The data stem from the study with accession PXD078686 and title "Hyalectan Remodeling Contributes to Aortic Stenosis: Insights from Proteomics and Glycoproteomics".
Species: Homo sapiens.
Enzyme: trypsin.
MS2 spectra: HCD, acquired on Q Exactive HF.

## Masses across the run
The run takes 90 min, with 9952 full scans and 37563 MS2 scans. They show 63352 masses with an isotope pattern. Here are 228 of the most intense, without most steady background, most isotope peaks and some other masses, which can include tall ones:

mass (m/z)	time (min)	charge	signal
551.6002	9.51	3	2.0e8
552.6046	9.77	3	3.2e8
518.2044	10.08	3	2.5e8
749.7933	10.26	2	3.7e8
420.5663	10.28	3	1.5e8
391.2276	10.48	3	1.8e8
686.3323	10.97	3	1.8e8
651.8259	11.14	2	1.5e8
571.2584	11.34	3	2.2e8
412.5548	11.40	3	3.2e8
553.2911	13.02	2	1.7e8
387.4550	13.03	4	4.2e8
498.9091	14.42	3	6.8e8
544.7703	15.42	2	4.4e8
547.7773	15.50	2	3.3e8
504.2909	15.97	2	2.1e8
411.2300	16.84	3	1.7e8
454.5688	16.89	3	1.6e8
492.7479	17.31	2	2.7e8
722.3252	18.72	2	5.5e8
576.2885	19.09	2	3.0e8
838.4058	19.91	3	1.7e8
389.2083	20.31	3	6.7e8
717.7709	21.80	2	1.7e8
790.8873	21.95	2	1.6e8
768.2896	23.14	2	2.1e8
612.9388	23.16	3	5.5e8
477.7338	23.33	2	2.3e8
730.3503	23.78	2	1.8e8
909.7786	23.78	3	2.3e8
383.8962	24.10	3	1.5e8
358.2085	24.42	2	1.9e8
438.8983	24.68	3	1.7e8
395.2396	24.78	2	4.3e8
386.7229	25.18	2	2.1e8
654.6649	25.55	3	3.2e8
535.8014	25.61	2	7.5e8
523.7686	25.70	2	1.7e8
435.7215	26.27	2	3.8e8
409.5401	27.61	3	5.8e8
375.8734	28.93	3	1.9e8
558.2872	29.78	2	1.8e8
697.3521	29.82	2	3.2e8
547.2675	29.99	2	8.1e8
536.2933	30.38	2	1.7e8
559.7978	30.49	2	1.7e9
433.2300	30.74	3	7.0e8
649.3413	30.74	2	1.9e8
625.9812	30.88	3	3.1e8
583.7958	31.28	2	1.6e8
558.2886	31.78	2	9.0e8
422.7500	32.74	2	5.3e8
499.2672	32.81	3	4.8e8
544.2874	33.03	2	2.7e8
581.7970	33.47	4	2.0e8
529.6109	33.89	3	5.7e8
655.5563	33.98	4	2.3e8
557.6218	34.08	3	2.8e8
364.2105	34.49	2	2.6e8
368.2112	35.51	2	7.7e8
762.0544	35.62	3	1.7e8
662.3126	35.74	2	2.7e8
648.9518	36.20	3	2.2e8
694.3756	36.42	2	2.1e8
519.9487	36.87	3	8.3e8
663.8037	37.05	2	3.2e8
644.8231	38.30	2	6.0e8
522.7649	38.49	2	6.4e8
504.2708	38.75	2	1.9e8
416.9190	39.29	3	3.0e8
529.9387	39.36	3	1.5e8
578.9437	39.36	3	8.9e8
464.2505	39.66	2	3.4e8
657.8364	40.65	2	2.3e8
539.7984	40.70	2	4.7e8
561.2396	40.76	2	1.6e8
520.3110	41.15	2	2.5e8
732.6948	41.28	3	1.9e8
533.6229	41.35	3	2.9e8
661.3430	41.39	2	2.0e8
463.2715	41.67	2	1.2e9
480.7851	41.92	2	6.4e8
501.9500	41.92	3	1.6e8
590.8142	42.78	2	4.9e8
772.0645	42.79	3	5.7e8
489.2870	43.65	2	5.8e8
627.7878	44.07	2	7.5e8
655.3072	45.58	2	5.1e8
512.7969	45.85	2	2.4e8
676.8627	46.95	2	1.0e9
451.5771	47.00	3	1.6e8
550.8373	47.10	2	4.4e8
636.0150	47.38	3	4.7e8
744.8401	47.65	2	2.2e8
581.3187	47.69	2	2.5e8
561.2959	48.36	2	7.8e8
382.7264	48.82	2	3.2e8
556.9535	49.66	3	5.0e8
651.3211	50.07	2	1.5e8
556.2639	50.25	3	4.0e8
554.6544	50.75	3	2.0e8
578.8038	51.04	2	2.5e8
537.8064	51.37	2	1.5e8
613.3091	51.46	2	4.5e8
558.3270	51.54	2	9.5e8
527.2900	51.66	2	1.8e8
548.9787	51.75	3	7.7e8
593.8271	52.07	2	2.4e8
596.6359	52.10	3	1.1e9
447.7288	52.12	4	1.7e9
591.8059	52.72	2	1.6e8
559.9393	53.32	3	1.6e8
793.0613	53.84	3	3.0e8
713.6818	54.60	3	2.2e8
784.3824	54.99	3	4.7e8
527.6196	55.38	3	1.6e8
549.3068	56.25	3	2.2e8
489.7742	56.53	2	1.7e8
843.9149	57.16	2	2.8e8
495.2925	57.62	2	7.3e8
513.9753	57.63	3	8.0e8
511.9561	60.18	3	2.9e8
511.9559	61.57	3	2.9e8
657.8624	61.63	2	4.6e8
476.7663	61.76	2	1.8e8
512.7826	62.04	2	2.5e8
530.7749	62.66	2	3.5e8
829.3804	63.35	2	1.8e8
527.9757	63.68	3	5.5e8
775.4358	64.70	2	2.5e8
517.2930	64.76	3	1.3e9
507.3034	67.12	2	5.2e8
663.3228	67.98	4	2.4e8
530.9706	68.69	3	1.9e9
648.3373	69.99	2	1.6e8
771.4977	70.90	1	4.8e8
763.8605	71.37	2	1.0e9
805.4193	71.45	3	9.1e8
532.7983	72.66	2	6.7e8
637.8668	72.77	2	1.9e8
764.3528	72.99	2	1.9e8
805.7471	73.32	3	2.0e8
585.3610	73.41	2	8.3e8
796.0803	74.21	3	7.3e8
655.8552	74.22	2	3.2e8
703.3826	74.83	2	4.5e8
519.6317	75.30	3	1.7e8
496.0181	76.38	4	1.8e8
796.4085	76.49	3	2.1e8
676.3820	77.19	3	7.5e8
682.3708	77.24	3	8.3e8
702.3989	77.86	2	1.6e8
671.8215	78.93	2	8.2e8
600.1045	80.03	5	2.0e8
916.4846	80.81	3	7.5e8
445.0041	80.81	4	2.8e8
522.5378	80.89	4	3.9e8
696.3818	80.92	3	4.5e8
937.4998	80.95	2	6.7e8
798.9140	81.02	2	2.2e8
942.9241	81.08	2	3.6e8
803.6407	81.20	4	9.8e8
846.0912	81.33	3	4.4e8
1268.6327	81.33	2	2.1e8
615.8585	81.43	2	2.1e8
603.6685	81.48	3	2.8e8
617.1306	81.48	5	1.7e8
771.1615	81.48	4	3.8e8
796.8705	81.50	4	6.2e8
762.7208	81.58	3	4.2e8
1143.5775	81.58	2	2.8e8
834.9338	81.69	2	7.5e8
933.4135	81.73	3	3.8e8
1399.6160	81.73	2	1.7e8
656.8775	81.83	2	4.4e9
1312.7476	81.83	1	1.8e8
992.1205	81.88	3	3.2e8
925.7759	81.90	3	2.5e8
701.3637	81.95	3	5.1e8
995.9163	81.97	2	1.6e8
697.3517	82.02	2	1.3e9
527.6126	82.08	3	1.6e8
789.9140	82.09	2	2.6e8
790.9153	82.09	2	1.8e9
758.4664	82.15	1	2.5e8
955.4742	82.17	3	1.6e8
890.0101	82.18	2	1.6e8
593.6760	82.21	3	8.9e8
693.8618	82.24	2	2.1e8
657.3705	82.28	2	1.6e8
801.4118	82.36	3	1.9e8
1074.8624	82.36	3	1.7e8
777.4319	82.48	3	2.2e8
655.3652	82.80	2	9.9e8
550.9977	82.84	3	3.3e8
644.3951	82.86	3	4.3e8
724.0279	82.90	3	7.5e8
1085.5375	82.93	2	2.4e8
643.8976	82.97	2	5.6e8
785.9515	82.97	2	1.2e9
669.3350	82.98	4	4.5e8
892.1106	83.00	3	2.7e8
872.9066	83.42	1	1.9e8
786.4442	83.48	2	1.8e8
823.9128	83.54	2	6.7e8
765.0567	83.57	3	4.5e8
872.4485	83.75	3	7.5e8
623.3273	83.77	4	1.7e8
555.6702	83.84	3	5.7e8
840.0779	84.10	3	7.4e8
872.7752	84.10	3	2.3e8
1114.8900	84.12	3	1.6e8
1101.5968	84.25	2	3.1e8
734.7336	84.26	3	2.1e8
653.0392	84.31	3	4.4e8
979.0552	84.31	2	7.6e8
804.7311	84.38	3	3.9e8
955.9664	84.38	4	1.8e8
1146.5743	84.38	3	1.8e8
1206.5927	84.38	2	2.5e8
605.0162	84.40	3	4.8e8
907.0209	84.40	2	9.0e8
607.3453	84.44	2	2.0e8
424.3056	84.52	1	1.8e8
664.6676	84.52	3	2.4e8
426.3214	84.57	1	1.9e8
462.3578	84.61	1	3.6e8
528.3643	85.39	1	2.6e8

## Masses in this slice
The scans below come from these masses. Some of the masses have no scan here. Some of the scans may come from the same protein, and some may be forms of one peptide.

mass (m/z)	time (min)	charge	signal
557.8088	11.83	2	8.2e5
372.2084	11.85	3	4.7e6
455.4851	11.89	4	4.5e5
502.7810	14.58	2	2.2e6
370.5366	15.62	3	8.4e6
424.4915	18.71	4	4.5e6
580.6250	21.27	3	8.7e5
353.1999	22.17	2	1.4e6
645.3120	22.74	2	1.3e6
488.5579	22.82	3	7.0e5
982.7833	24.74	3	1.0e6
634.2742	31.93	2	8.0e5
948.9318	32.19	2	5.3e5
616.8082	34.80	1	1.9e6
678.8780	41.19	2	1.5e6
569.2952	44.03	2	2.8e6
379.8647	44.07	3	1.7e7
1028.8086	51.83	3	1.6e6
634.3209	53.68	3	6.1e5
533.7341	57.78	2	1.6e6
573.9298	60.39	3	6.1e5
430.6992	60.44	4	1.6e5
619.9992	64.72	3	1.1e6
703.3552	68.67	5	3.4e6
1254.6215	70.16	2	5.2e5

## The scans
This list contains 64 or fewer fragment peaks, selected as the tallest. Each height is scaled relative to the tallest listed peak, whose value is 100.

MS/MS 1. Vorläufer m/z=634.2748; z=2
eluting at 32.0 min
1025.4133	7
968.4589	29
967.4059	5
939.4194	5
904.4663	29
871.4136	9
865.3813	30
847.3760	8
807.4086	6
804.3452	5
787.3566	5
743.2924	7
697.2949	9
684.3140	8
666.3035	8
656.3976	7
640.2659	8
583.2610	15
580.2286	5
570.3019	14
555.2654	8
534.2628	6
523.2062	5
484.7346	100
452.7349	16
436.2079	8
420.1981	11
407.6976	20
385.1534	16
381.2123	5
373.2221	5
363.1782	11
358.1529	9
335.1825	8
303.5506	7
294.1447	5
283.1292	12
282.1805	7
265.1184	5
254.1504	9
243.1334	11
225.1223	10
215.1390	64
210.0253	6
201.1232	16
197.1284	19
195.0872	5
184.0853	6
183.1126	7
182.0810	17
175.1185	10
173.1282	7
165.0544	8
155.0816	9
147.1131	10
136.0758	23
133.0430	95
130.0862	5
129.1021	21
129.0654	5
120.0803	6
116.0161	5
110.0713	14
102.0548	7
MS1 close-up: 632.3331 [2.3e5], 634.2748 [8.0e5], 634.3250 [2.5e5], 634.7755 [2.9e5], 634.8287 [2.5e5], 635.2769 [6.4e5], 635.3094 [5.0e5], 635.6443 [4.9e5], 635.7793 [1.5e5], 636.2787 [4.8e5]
Matched peaks:
  182.0810 y1
  283.1292 y2
  640.2659 y5
  697.2949 y6
  865.3813 y8
  1025.4133 y9
  243.1334 b2
  265.1184 y2-H2O
  847.3760 y8-H2O
  225.1223 b2-H2O
  385.1534 b3-H2O
  804.3452 b8-H2O
  967.4059 b9-H2O
  102.0548 a1
  215.1390 a2
  358.1529 internal HGY
  363.1782 internal PAGH
  420.1981 internal PAGHG
  583.2610 internal PAGHGY
  110.0713 Imm-H
  133.0430 Imm-C(cam)
  136.0758 Imm-Y
Best candidate: EIC(cam)PAGHGYTY
Estimated confidence: 99%

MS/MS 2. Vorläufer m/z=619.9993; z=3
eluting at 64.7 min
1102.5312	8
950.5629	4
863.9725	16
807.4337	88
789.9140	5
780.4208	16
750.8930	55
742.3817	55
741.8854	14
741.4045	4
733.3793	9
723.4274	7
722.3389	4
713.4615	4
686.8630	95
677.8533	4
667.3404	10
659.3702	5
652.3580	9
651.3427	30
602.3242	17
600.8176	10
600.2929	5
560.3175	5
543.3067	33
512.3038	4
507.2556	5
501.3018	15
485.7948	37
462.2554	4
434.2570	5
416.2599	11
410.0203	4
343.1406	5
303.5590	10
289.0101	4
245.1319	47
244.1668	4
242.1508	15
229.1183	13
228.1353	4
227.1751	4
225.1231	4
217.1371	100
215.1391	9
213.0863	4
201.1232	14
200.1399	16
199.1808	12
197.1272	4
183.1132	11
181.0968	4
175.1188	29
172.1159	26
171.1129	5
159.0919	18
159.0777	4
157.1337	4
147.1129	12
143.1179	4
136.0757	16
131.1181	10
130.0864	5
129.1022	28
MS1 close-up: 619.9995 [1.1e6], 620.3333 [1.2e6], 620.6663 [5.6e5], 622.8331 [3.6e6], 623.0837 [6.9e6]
Matched peaks:
  175.1188 y1
  416.2599 y3
  602.3242 y5
  485.7948 y8++
  543.3067 y9++
  600.8176 y10++
  651.3427 y11++
  686.8630 y12++
  750.8930 y13++
  807.4337 y14++
  863.9725 y15++
  245.1319 b2
  741.4045 y6-NH3
  677.8533 y12-H2O++
  741.8854 y13-H2O++
  742.3817 y13-NH3++
  217.1371 a2
  199.1808 internal LL-CO
  227.1751 internal LL
  242.1508 internal LQ
Best candidate: MLLQATDDVLRGELQR
Estimated confidence: 99%

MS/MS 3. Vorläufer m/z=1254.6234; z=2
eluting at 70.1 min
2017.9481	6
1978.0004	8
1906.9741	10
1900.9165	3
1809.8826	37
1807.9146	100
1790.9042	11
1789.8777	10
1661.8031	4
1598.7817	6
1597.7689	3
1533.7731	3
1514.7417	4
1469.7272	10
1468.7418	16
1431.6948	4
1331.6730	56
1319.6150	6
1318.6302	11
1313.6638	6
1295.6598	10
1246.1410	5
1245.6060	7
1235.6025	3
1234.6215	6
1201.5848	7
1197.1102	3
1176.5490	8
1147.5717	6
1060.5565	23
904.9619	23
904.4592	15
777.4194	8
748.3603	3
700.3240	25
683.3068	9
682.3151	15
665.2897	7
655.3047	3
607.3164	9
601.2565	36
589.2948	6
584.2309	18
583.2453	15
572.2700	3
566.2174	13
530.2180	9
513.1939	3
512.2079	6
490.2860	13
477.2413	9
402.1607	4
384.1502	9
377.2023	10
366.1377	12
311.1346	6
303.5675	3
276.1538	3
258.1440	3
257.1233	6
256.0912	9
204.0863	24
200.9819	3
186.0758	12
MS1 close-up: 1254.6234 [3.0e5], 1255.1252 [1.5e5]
Matched peaks:
  276.1538 y2
  377.2023 y3
  490.2860 y4
  1469.7272 y13
  1598.7817 y14
  904.9619 y16++
  1197.1102 y22++
  402.1607 b4
  530.2180 b5
  601.2565 b6
  700.3240 b7
  1176.5490 b11
  258.1440 y2-H2O
  1790.9042 y16-H2O
  256.0912 b3-H2O
  384.1502 b4-H2O
  512.2079 b5-H2O
  513.1939 b5-NH3
  583.2453 b6-H2O
  584.2309 b6-NH3
  682.3151 b7-H2O
  683.3068 b7-NH3
  1245.6060 precursor-H2O++
  477.2413 internal PLEH
Best candidate: DGTQQAVPLEHPSSPW(kyn)GLNLTEK
Estimated confidence: 70%

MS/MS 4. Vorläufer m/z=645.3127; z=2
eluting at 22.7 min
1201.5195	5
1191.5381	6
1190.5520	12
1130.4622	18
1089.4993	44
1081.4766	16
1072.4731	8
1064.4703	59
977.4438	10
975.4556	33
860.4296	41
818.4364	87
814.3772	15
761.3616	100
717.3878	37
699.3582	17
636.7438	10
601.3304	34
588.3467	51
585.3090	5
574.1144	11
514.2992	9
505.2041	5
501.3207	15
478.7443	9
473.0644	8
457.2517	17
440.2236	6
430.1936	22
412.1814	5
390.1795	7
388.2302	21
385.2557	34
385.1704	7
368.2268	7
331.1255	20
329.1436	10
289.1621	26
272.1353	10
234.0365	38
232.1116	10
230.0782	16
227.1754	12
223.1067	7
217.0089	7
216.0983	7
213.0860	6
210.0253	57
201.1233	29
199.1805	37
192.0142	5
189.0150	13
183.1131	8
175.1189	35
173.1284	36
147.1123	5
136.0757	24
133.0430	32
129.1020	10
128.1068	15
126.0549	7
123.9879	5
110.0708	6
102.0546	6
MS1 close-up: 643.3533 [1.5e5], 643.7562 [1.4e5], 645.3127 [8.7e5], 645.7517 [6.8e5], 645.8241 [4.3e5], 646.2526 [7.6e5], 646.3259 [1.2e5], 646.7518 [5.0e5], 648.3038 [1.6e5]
Matched peaks:
  175.1189 y1
  385.2557 y3
  514.2992 y4
  601.3304 y5
  761.3616 y6
  860.4296 y7
  975.4556 y8
  1089.4993 y9
  1190.5520 y10
  201.1233 b2
  430.1936 b4
  368.2268 y3-NH3
  1072.4731 y9-NH3
  183.1131 b2-H2O
  412.1814 b4-H2O
  173.1284 a2
  329.1436 internal NDV
  331.1255 internal TND
  102.0546 Imm-E
  133.0430 Imm-C(cam)
Best candidate: VTNDVC(cam)SEPLR
Estimated confidence: 99%

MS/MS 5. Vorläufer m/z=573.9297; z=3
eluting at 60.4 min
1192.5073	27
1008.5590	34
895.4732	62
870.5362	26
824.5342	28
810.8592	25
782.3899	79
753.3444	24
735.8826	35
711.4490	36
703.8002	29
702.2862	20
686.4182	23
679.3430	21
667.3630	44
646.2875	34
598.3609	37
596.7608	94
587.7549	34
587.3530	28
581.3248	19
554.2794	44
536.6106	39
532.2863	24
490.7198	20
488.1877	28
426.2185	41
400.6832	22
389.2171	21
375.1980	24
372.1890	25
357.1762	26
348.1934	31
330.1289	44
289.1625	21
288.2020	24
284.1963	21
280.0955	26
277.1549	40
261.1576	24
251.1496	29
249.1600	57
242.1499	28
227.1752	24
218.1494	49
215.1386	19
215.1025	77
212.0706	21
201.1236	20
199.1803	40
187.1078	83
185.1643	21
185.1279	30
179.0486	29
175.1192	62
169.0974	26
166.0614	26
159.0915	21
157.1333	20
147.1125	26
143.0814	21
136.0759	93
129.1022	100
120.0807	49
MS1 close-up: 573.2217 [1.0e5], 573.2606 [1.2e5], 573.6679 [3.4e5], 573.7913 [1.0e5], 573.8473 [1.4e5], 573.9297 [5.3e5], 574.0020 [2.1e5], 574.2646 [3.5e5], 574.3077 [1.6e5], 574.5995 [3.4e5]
Matched peaks:
  147.1125 y1
  218.1494 y2
  490.7198 y9++
  1192.5073 y11
  596.7608 y11++
  646.2875 y12++
  703.8002 y13++
  753.3444 y14++
  810.8592 y15++
  215.1025 b2
  129.1022 y1-H2O
  201.1236 y2-NH3
  587.7549 y11-H2O++
  187.1078 a2
  330.1289 internal DVD
Best candidate: VDVDVPDVNIEGPDAK + a calcium ion in place of two protons (+37.947 Da) (site open)
Estimated confidence: 90%

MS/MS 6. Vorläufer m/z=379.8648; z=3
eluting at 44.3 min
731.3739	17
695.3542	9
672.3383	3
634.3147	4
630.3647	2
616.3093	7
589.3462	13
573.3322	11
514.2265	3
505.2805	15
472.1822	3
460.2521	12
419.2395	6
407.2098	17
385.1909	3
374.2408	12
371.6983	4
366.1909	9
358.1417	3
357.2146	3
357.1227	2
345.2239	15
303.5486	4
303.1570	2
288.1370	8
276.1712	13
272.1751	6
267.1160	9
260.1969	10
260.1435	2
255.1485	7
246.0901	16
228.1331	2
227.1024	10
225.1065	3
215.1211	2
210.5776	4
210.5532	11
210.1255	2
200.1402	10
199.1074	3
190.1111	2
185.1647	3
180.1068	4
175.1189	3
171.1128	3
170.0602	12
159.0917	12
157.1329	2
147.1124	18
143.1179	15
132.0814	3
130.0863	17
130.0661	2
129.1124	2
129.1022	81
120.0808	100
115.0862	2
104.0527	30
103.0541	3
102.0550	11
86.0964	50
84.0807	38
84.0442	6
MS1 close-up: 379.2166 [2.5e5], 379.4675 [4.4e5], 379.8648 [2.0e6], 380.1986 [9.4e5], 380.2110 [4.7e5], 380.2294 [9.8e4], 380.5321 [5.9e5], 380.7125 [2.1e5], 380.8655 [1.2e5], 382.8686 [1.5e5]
Matched peaks:
  147.1124 y1
  260.1969 y2
  374.2408 y3
  505.2805 y4
  634.3147 y5
  731.3739 y6
  366.1909 y6++
  276.1712 b2
  407.2098 b3
  129.1022 y1-H2O
  130.0863 y1-NH3
  357.2146 y3-NH3
  616.3093 y5-H2O
  199.1074 internal PE-CO
  200.1402 internal NI-CO
  227.1024 internal PE
  228.1331 internal NI
  246.0901 internal MN
  260.1435 internal KM
  358.1417 internal MPE
  472.1822 internal PEMN
  84.0442 Imm-E-H2O
  84.0807 Imm-K-NH3
  86.0964 Imm-L/I
  102.0550 Imm-E
  104.0527 Imm-M
  120.0808 Imm-F
Best candidate: FKMPEMNIK
Estimated confidence: 99%

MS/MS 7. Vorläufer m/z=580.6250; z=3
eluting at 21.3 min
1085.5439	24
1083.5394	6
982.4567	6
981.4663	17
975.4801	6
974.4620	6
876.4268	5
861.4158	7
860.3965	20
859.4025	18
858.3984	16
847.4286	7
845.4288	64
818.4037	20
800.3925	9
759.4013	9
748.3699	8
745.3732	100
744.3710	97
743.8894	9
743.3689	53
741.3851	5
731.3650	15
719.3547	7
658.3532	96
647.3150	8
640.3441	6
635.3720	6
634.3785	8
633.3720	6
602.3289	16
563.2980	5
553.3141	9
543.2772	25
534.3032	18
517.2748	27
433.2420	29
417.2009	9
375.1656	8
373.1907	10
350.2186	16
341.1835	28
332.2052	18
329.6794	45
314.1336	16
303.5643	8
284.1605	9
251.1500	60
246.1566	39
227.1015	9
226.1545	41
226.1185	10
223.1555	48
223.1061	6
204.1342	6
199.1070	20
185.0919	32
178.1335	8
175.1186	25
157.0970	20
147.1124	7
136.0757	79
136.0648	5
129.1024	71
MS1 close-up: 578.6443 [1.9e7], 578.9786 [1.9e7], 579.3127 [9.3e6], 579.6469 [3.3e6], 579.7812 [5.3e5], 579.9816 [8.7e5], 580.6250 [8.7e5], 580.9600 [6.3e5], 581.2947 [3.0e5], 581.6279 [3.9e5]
Matched peaks:
  147.1124 y1
  204.1342 y2
  433.2420 y4
  658.3532 y6
  329.6794 y6++
  759.4013 y7
  226.1545 b2
  602.3289 b5
  731.3650 b6
  818.4037 b7
  981.4663 b8
  129.1024 y1-H2O
  640.3441 y6-H2O
  741.3851 y7-H2O
  800.3925 b7-H2O
  375.1656 internal PYN
  136.0757 Imm-Y
Best candidate: KPYNVESYTPQTQGK
Estimated confidence: 99%

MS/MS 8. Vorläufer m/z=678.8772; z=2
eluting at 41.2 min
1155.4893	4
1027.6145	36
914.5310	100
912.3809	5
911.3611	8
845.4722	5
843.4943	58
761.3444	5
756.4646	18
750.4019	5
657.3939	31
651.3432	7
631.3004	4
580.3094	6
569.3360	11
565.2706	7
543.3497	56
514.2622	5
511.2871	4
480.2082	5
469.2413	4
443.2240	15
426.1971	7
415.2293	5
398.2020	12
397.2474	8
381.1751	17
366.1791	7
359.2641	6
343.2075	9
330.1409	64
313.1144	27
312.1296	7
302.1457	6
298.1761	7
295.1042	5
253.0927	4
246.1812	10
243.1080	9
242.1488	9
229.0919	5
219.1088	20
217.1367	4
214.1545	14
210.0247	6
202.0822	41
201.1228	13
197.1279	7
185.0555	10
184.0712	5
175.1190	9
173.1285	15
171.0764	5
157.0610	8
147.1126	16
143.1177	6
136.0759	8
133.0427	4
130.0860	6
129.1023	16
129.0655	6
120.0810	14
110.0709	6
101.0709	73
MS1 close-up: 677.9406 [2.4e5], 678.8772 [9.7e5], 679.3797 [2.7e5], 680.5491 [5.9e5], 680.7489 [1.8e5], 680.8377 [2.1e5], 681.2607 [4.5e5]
Matched peaks:
  147.1126 y1
  246.1812 y2
  359.2641 y3
  543.3497 y5
  657.3939 y6
  756.4646 y7
  843.4943 y8
  914.5310 y9
  1027.6145 y10
  202.0822 b2
  330.1409 b3
  443.2240 b4
  514.2622 b5
  129.1023 y1-H2O
  130.0860 y1-NH3
  569.3360 y11-H2O++
  184.0712 b2-H2O
  185.0555 b2-NH3
  312.1296 b3-H2O
  313.1144 b3-NH3
  426.1971 b4-NH3
  302.1457 a3
  415.2293 a4
  173.1285 internal SL-CO
  201.1228 internal SL
  214.1545 internal QL-CO
  242.1488 internal QL
  243.1080 internal NQ
  298.1761 internal PSL
  397.2474 internal PSLV
  398.2020 internal SVNP
  101.0709 Imm-Q
Best candidate: SNQLASVNPSLVK
Estimated confidence: 99%

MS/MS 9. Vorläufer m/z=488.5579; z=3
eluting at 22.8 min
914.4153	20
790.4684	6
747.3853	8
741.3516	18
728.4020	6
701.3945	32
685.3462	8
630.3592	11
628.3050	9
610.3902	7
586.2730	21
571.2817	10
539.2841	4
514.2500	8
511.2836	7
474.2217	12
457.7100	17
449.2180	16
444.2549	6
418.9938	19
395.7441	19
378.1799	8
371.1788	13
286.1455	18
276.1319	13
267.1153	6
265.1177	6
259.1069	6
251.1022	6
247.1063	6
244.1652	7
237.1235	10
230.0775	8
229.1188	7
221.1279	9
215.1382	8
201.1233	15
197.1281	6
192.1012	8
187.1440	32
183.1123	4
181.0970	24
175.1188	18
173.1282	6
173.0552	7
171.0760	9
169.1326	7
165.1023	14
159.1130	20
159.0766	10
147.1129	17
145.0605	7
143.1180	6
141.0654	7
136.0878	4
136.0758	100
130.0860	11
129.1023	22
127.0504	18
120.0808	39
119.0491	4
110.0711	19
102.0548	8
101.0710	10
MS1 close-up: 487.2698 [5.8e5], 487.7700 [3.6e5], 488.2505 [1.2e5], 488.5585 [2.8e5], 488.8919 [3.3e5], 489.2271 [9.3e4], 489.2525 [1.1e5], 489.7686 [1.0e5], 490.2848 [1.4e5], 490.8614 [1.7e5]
Matched peaks:
  147.1129 y1
  378.1799 y3
  449.2180 y4
  586.2730 y5
  685.3462 y6
  914.4153 y8
  457.7100 y8++
  514.2500 y9++
  173.0552 b2
  129.1023 y1-H2O
  130.0860 y1-NH3
  201.1233 y2-NH3
  145.0605 a2
  110.0711 Imm-H
  136.0758 Imm-Y
Best candidate: GDYTLN(deam)NVHAC(cam)AK
Estimated confidence: 55%
Runners-up: GDYTLNN(deam)VHAC(cam)AK - 40%
Positional isomers that this scan does not fully resolve.

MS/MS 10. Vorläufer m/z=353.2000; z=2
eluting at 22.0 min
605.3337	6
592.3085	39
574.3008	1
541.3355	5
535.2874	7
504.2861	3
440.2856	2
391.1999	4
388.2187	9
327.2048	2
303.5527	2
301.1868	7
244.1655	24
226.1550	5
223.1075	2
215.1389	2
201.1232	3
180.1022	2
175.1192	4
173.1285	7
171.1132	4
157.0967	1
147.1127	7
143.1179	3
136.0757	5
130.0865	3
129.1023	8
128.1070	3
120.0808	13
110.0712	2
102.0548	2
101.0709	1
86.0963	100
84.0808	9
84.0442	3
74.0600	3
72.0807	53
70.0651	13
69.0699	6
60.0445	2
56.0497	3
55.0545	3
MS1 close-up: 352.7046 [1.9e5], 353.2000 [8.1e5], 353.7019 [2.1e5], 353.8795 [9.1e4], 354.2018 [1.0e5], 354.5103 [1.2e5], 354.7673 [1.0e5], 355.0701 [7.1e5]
Matched peaks:
  147.1127 y1
  244.1655 y2
  301.1868 y3
  388.2187 y4
  535.2874 y5
  592.3085 y6
  171.1132 b2
  129.1023 y1-H2O
  130.0865 y1-NH3
  226.1550 y2-H2O
  574.3008 y6-H2O
  143.1179 a2
  60.0445 Imm-S
  70.0651 Imm-P
  84.0808 Imm-K-NH3
  86.0963 Imm-L/I
  120.0808 Imm-F
Best candidate: IGFSGPK
Estimated confidence: 99%

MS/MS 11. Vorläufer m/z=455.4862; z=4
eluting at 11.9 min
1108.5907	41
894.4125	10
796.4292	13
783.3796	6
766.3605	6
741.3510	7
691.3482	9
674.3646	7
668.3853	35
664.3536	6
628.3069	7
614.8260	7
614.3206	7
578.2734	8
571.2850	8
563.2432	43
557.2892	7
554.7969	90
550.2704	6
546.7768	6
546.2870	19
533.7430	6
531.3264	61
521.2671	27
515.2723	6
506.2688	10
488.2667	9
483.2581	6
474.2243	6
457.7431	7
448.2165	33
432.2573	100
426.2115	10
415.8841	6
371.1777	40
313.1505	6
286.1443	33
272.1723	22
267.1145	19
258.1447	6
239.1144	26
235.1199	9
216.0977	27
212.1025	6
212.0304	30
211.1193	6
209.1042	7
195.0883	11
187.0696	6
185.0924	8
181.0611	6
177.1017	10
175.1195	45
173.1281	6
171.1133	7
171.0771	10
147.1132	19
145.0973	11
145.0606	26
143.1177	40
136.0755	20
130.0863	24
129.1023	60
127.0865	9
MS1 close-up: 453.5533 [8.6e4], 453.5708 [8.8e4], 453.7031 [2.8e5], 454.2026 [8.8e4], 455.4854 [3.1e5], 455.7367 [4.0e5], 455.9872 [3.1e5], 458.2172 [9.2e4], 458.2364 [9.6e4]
Matched peaks:
  175.1195 y1
  432.2573 y4
  531.3264 y5
  668.3853 y6
  506.2688 y9++
  1108.5907 y10
  554.7969 y10++
  415.8841 y11+++
  521.2671 y14+++
  145.0606 b2
  258.1447 b3
  448.2165 b9++
  546.2870 y10-NH3++
  614.3206 y11-H2O++
  143.1177 internal GL-CO
  171.1133 internal GL
  185.0924 internal PS
  211.1193 internal TH-CO
  216.0977 internal SQ
  235.1199 internal HP
  239.1144 internal TH
  313.1505 internal PSQ
  614.8260 y11-H2O++ M+1
Best candidate: SGLSQTHPSQQHVGLSR
Estimated confidence: 99%

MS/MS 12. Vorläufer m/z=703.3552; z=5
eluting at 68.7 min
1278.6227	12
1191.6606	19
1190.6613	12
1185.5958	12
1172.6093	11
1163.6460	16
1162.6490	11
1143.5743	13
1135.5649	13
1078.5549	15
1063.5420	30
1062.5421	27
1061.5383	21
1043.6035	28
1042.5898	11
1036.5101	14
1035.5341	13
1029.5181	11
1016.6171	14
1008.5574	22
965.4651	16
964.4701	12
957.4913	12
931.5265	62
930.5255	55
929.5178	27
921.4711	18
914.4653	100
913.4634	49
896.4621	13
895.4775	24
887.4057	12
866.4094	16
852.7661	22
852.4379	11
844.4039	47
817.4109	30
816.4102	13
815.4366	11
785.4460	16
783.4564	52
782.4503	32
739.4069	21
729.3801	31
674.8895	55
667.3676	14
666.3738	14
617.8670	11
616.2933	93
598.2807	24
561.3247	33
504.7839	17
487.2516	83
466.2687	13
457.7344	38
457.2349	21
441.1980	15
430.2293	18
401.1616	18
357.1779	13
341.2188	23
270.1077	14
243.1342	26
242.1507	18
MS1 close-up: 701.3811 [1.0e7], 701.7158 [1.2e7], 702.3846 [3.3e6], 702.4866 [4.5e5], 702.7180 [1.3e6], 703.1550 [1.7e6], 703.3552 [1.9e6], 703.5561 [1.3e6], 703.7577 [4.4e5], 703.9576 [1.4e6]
Matched peaks:
  430.2293 y4
  487.2516 y5
  616.2933 y6
  729.3801 y7
  844.4039 y8
  957.4913 y9
  401.1616 b4
  1143.5743 b22++
  852.4379 b25+++
  598.2807 y6-H2O
  1278.6227 y25-NH3++
  921.4711 b9-H2O
  1035.5341 b10-NH3
  817.4109 b16-H2O++
  270.1077 internal GPD
  441.1980 internal PDID
  852.7661 b25+++ M+1
Best candidate: GEVDVDVPKLEGDLKGPHVDVSGPDIDIEGPEGK with an M+1 precursor
Estimated confidence: 60%

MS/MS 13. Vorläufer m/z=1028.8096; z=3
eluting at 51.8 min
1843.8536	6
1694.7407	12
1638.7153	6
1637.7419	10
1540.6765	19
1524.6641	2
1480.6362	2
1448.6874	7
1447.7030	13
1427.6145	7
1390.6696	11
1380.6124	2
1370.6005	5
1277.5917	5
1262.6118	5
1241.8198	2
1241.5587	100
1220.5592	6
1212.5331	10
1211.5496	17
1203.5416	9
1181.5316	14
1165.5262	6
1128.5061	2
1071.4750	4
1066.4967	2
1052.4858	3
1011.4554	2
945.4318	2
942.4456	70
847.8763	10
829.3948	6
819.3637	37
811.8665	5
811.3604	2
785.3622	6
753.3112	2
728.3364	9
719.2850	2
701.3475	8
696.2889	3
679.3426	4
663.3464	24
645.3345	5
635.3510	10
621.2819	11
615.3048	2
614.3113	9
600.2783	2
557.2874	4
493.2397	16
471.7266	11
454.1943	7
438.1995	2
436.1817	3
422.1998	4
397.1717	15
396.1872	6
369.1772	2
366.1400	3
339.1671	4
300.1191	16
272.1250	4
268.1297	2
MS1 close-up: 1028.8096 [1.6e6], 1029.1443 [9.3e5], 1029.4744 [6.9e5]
Matched peaks:
  557.2874 y5
  614.3113 y6
  701.3475 y7
  829.3948 y9
  942.4456 y10
  471.7266 y10++
  1071.4750 y11
  1128.5061 y12
  1241.5587 y13
  621.2819 y13++
  1370.6005 y14
  1427.6145 y15
  1540.6765 y16
  1637.7419 y17
  819.3637 y17++
  1694.7407 y18
  847.8763 y18++
  1211.5496 y25++
  1380.6124 y29++
  663.3464 b8
  1262.6118 b14
  1390.6696 b15
  1447.7030 b16
  1843.8536 b20
  645.3345 b8-H2O
  635.3510 a8
  268.1297 internal GPP(ox)
  300.1191 internal P(ox)GE
  339.1671 internal PP(ox)GA
  396.1872 internal P(ox)GPQ
  397.1717 internal PP(ox)GE
  422.1998 internal PGPP(ox)G
  493.2397 internal PGPP(ox)GA
  600.2783 internal P(ox)GPQGF
Best candidate: GLPGPP(ox)GAP(ox)GPQGFQGPP(ox)GEP(ox)GEP(ox)GASGPMGPR
Estimated confidence: 50%
Runners-up: GLP(ox)GPPGAP(ox)GPQGFQGPP(ox)GEP(ox)GEP(ox)GASGPMGPR - 20%
Positional isomers that this scan does not fully resolve.

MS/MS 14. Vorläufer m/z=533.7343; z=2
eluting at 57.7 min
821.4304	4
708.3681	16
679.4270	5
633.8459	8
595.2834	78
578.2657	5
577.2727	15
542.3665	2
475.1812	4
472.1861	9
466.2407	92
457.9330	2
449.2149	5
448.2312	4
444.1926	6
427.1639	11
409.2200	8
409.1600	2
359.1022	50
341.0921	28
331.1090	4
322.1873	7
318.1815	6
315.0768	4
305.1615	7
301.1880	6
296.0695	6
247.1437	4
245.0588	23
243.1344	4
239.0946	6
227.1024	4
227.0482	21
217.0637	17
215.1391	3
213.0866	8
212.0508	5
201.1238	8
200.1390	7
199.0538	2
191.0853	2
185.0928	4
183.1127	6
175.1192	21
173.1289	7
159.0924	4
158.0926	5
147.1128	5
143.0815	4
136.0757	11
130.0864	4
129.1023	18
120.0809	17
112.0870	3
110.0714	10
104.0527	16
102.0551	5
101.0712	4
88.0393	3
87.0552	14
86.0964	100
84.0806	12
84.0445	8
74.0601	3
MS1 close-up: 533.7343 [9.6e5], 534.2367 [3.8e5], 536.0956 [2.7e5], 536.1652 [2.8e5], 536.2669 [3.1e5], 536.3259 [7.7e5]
Matched peaks:
  175.1192 y1
  322.1873 y2
  409.2200 y3
  466.2407 y4
  595.2834 y5
  708.3681 y6
  245.0588 b2
  359.1022 b3
  472.1861 b4
  158.0926 y1-NH3
  305.1615 y2-NH3
  448.2312 y4-H2O
  449.2149 y4-NH3
  577.2727 y5-H2O
  227.0482 b2-H2O
  341.0921 b3-H2O
  217.0637 a2
  331.1090 a3
  444.1926 a4
  215.1391 internal LE-CO
  243.1344 internal LE
  74.0601 Imm-T
  84.0445 Imm-E-H2O
  86.0964 Imm-L/I
  87.0552 Imm-N
  102.0551 Imm-E
  112.0870 Imm-R-NH3
  120.0809 Imm-F
Best candidate: C(pyrocam)TNLEGSFR
Estimated confidence: 75%

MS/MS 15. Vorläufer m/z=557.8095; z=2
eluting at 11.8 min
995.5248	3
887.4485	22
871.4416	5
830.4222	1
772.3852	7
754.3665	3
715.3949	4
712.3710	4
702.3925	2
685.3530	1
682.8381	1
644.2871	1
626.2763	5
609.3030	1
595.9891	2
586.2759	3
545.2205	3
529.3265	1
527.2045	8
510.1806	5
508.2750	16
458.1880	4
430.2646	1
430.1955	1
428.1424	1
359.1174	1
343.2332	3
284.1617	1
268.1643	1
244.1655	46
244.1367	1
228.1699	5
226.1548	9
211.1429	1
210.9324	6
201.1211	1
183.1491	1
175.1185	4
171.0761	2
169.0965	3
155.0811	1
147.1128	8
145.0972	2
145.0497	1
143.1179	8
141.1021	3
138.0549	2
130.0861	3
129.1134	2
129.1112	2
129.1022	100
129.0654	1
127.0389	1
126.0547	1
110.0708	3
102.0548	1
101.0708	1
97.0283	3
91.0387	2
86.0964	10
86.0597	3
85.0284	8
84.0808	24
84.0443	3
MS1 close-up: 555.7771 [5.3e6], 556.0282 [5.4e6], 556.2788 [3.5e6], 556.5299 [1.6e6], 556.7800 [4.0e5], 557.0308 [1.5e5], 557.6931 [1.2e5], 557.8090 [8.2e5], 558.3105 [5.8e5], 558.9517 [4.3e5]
Matched peaks:
  147.1128 y1
  244.1655 y2
  343.2332 y3
  430.2646 y4
  529.3265 y5
  715.3949 y7
  830.4222 y8
  887.4485 y9
  508.2750 y10++
  228.1699 b2
  586.2759 b6
  685.3530 b7
  772.3852 b8
  871.4416 b9
  129.1022 y1-H2O
  130.0861 y1-NH3
  226.1548 y2-H2O
  211.1429 b2-NH3
  268.1643 b3-NH3
  754.3665 b8-H2O
  284.1617 internal SVP
  359.1174 internal GDAD
  84.0808 Imm-K-NH3
Best candidate: VKGDADVSVPK
Estimated confidence: 99%

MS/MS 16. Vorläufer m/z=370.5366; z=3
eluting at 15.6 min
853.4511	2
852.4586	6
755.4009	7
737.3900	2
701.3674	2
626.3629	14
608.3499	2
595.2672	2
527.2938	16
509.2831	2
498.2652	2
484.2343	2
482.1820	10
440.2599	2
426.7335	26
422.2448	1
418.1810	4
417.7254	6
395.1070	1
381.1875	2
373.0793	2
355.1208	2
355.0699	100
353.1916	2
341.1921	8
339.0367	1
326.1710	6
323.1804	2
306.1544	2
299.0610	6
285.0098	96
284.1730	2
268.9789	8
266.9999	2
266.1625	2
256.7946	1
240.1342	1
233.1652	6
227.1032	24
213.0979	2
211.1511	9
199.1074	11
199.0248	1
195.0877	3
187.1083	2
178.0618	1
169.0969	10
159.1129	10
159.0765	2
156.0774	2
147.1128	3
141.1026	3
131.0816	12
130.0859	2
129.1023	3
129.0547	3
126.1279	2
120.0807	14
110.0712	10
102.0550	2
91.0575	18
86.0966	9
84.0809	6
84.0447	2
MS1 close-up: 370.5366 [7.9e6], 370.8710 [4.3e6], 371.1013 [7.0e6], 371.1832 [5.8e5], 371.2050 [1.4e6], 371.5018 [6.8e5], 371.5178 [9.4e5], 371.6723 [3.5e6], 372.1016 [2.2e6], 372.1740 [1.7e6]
Matched peaks:
  147.1128 y1
  284.1730 y2
  341.1921 y3
  440.2599 y4
  527.2938 y5
  626.3629 y6
  755.4009 y7
  852.4586 y8
  426.7335 y8++
  187.1083 b2
  484.2343 b5
  129.1023 y1-H2O
  130.0859 y1-NH3
  266.1625 y2-H2O
  323.1804 y3-H2O
  509.2831 y5-H2O
  608.3499 y6-H2O
  737.3900 y7-H2O
  417.7254 y8-H2O++
  169.0969 b2-H2O
  240.1342 b3-H2O
  159.1129 a2
  326.1710 internal PEV
  381.1875 internal SVGH
  84.0447 Imm-E-H2O
  84.0809 Imm-K-NH3
  102.0550 Imm-E
  110.0712 Imm-H
Best candidate: VSAPEVSVGHK
Estimated confidence: 99%

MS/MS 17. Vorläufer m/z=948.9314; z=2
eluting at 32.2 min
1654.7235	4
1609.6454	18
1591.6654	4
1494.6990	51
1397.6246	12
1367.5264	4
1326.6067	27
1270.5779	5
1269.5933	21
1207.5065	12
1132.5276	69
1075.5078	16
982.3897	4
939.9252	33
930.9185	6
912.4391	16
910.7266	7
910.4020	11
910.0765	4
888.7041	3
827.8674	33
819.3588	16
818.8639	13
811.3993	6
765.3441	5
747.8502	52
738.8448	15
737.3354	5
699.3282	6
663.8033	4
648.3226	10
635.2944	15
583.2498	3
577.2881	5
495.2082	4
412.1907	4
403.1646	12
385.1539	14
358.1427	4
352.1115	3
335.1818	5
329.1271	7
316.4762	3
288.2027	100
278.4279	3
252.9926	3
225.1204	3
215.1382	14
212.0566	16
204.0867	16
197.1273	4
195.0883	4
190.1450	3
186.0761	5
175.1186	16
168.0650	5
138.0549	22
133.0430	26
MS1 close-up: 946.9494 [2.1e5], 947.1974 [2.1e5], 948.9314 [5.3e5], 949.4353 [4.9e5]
Compared with scan 1, the neutral mass is about 629.31 Da heavier. Moved by the same mass: scan 1's y1 to 811.3993 (y7 here), y2 to 912.4391 (y8 here), y5 to 1269.5933 (y11 here), y6 to 1326.6067 (y12 here), y8 to 1494.6990 (y14 here).
Matched peaks:
  175.1186 y1
  288.2027 y2
  577.2881 y5
  648.3226 y6
  811.3993 y7
  912.4391 y8
  1075.5078 y9
  1132.5276 y10
  1269.5933 y11
  635.2944 y11++
  1326.6067 y12
  663.8033 y12++
  1397.6246 y13
  699.3282 y13++
  1494.6990 y14
  747.8502 y14++
  1654.7235 y15
  827.8674 y15++
  403.1646 b3
  765.3441 b7
  1609.6454 b15
  738.8448 y14-H2O++
  818.8639 y15-H2O++
  819.3588 y15-NH3++
  225.1204 b2-H2O
  385.1539 b3-H2O
  1591.6654 b15-H2O
  215.1382 a2
  737.3354 a7
  939.9252 precursor-H2O++
  195.0883 internal GH
  329.1271 internal C(cam)PA
  133.0430 Imm-C(cam)
Best candidate: EIC(cam)PAGHGYTYASSDIR
Estimated confidence: 99%

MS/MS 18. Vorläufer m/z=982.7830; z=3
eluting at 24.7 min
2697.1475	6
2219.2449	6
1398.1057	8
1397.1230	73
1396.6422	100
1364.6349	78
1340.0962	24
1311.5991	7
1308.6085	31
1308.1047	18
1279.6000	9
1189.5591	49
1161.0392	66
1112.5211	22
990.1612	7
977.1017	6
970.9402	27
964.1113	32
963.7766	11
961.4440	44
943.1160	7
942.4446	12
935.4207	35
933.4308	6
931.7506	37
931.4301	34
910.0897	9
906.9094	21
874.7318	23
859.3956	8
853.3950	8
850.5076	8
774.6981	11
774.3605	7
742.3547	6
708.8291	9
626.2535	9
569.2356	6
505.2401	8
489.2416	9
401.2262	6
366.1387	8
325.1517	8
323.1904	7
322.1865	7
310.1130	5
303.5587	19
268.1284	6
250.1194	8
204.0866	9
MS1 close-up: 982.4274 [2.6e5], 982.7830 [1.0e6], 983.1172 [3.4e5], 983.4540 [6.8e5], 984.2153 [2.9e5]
Matched peaks:
  489.2416 y5
  859.3956 y9
  708.8291 y15++
  906.9094 y19++
  935.4207 y20++
  970.9402 y21++
  1112.5211 y24++
  1161.0392 y25++
  1189.5591 y26++
  1311.5991 y28++
  1340.0962 y29++
  1396.6422 y30++
  931.4301 y30+++
  963.7766 y31+++
  268.1284 b3
  325.1517 b4
  569.2356 b6
  626.2535 b7
  1279.6000 y28-CH4SO++
  1308.1047 y29-CH4SO++
  1364.6349 y30-CH4SO++
  250.1194 b3-H2O
  505.2401 b6-CH4SO
  2697.1475 b30-H2O
  961.4440 precursor-CH4SO+++
  977.1017 precursor-NH3+++
  964.1113 y31+++ M+1
  1308.6085 y29-CH4SO++ M+1
Best candidate: GPP(ox)GPM(ox)GPP(ox)GLAGPP(ox)GESGREGAP(ox)GAEGSP(ox)GR
Estimated confidence: 35%

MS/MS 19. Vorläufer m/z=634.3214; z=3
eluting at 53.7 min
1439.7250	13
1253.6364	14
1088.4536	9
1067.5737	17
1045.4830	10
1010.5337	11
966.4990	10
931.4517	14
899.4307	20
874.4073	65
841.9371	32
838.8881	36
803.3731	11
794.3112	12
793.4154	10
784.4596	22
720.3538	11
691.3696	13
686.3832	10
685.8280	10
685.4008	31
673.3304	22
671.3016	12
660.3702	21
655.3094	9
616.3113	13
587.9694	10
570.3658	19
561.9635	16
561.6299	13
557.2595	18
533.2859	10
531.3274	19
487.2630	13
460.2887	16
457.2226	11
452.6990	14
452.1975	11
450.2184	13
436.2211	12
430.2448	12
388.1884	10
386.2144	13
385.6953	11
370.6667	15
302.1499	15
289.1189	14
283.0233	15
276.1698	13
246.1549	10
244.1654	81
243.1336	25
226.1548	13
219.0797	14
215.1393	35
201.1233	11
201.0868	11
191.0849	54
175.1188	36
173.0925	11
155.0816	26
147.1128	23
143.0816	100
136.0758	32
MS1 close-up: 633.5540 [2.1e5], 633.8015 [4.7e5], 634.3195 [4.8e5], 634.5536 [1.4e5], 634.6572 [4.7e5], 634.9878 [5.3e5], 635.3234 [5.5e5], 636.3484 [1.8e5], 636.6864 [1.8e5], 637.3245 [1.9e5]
Matched peaks:
  147.1128 y1
  244.1654 y2
  570.3658 y5
  784.4596 y7
  1067.5737 y10
  1253.6364 y12
  691.3696 y13++
  793.4154 y15++
  841.9371 y16++
  561.6299 y16+++
  219.0797 b2
  226.1548 y2-H2O
  191.0849 a2
  302.1499 internal PGF
  430.2448 internal PGFK
  487.2630 internal PGFKG
  616.3113 internal PGFKGE
  561.9635 y16+++ M+1
Best candidate: SMPGFKGEGPEVDVNLPK
Estimated confidence: 99%

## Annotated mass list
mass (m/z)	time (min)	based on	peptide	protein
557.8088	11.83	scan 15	VKGDADVSVPK	AHNAK
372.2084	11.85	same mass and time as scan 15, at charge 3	VKGDADVSVPK	AHNAK
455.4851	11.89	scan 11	SGLSQTHPSQQHVGLSR	LTBP2
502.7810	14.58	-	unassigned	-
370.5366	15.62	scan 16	VSAPEVSVGHK	AHNAK
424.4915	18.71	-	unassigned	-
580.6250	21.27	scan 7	KPYNVESYTPQTQGK	C8B
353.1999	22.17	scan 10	IGFSGPK	AHNAK
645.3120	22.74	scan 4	VTNDVC(cam)SEPLR	LTBP2
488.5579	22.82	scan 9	GDYTLN(deam)NVHAC(cam)AK (site uncertain)	C8B
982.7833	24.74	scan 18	GPP(ox)GPM(ox)GPP(ox)GLAGPP(ox)GESGREGAP(ox)GAEGSP(ox)GR (only a guess)	COL1A1, if the peptide is right
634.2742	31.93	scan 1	EIC(cam)PAGHGYTY	LTBP2
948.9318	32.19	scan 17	EIC(cam)PAGHGYTYASSDIR	LTBP2
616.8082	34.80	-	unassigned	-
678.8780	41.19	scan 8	SNQLASVNPSLVK	LTBP2
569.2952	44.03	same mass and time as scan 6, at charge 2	FKMPEMNIK	AHNAK
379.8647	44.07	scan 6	FKMPEMNIK	AHNAK
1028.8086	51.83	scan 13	GLPGPP(ox)GAP(ox)GPQGFQGPP(ox)GEP(ox)GEP(ox)GASGPMGPR (uncertain)	COL1A1, if the peptide is right
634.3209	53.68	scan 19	SMPGFKGEGPEVDVNLPK	AHNAK
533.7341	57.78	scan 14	C(pyrocam)TNLEGSFR (uncertain)	LTBP2, if the peptide is right
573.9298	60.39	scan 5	VDVDVPDVNIEGPDAK + a calcium ion in place of two protons (+37.947 Da) (site open)	AHNAK
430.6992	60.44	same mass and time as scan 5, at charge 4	VDVDVPDVNIEGPDAK with a calcium ion in place of two protons (+37.947 Da); the site is not settled	AHNAK
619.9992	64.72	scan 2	MLLQATDDVLRGELQR	PTX3
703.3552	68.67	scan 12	GEVDVDVPKLEGDLKGPHVDVSGPDIDIEGPEGK with an M+1 precursor (uncertain)	AHNAK, if the peptide is right
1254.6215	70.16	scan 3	DGTQQAVPLEHPSSPW(kyn)GLNLTEK (uncertain)	LTBP2, if the peptide is right

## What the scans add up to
- Scans 1, 4, 8, 11 and 17: 5 peptides of Latent-transforming growth factor beta-binding protein 2 (LTBP2, Q14767). These scans cover residues 280-296, 463-475, 722-738 and 1590-1600 of its 1821 residues. Scans 3 and 14 may belong here too.
- Scans 5, 6, 10, 15, 16 and 19: 6 peptides of Neuroblast differentiation-associated protein AHNAK (AHNAK, Q09666). These scans cover residues 331-341, 806-814, 1869-1879, 2252-2269, 3186-3201 and 4930-4936 of its 5890 residues. Scan 12 may belong here too.
- Scans 7 and 9: 2 peptides of Complement component C8 beta chain (C8B, P07358). These scans cover residues 212-226 and 368-380 of its 591 residues.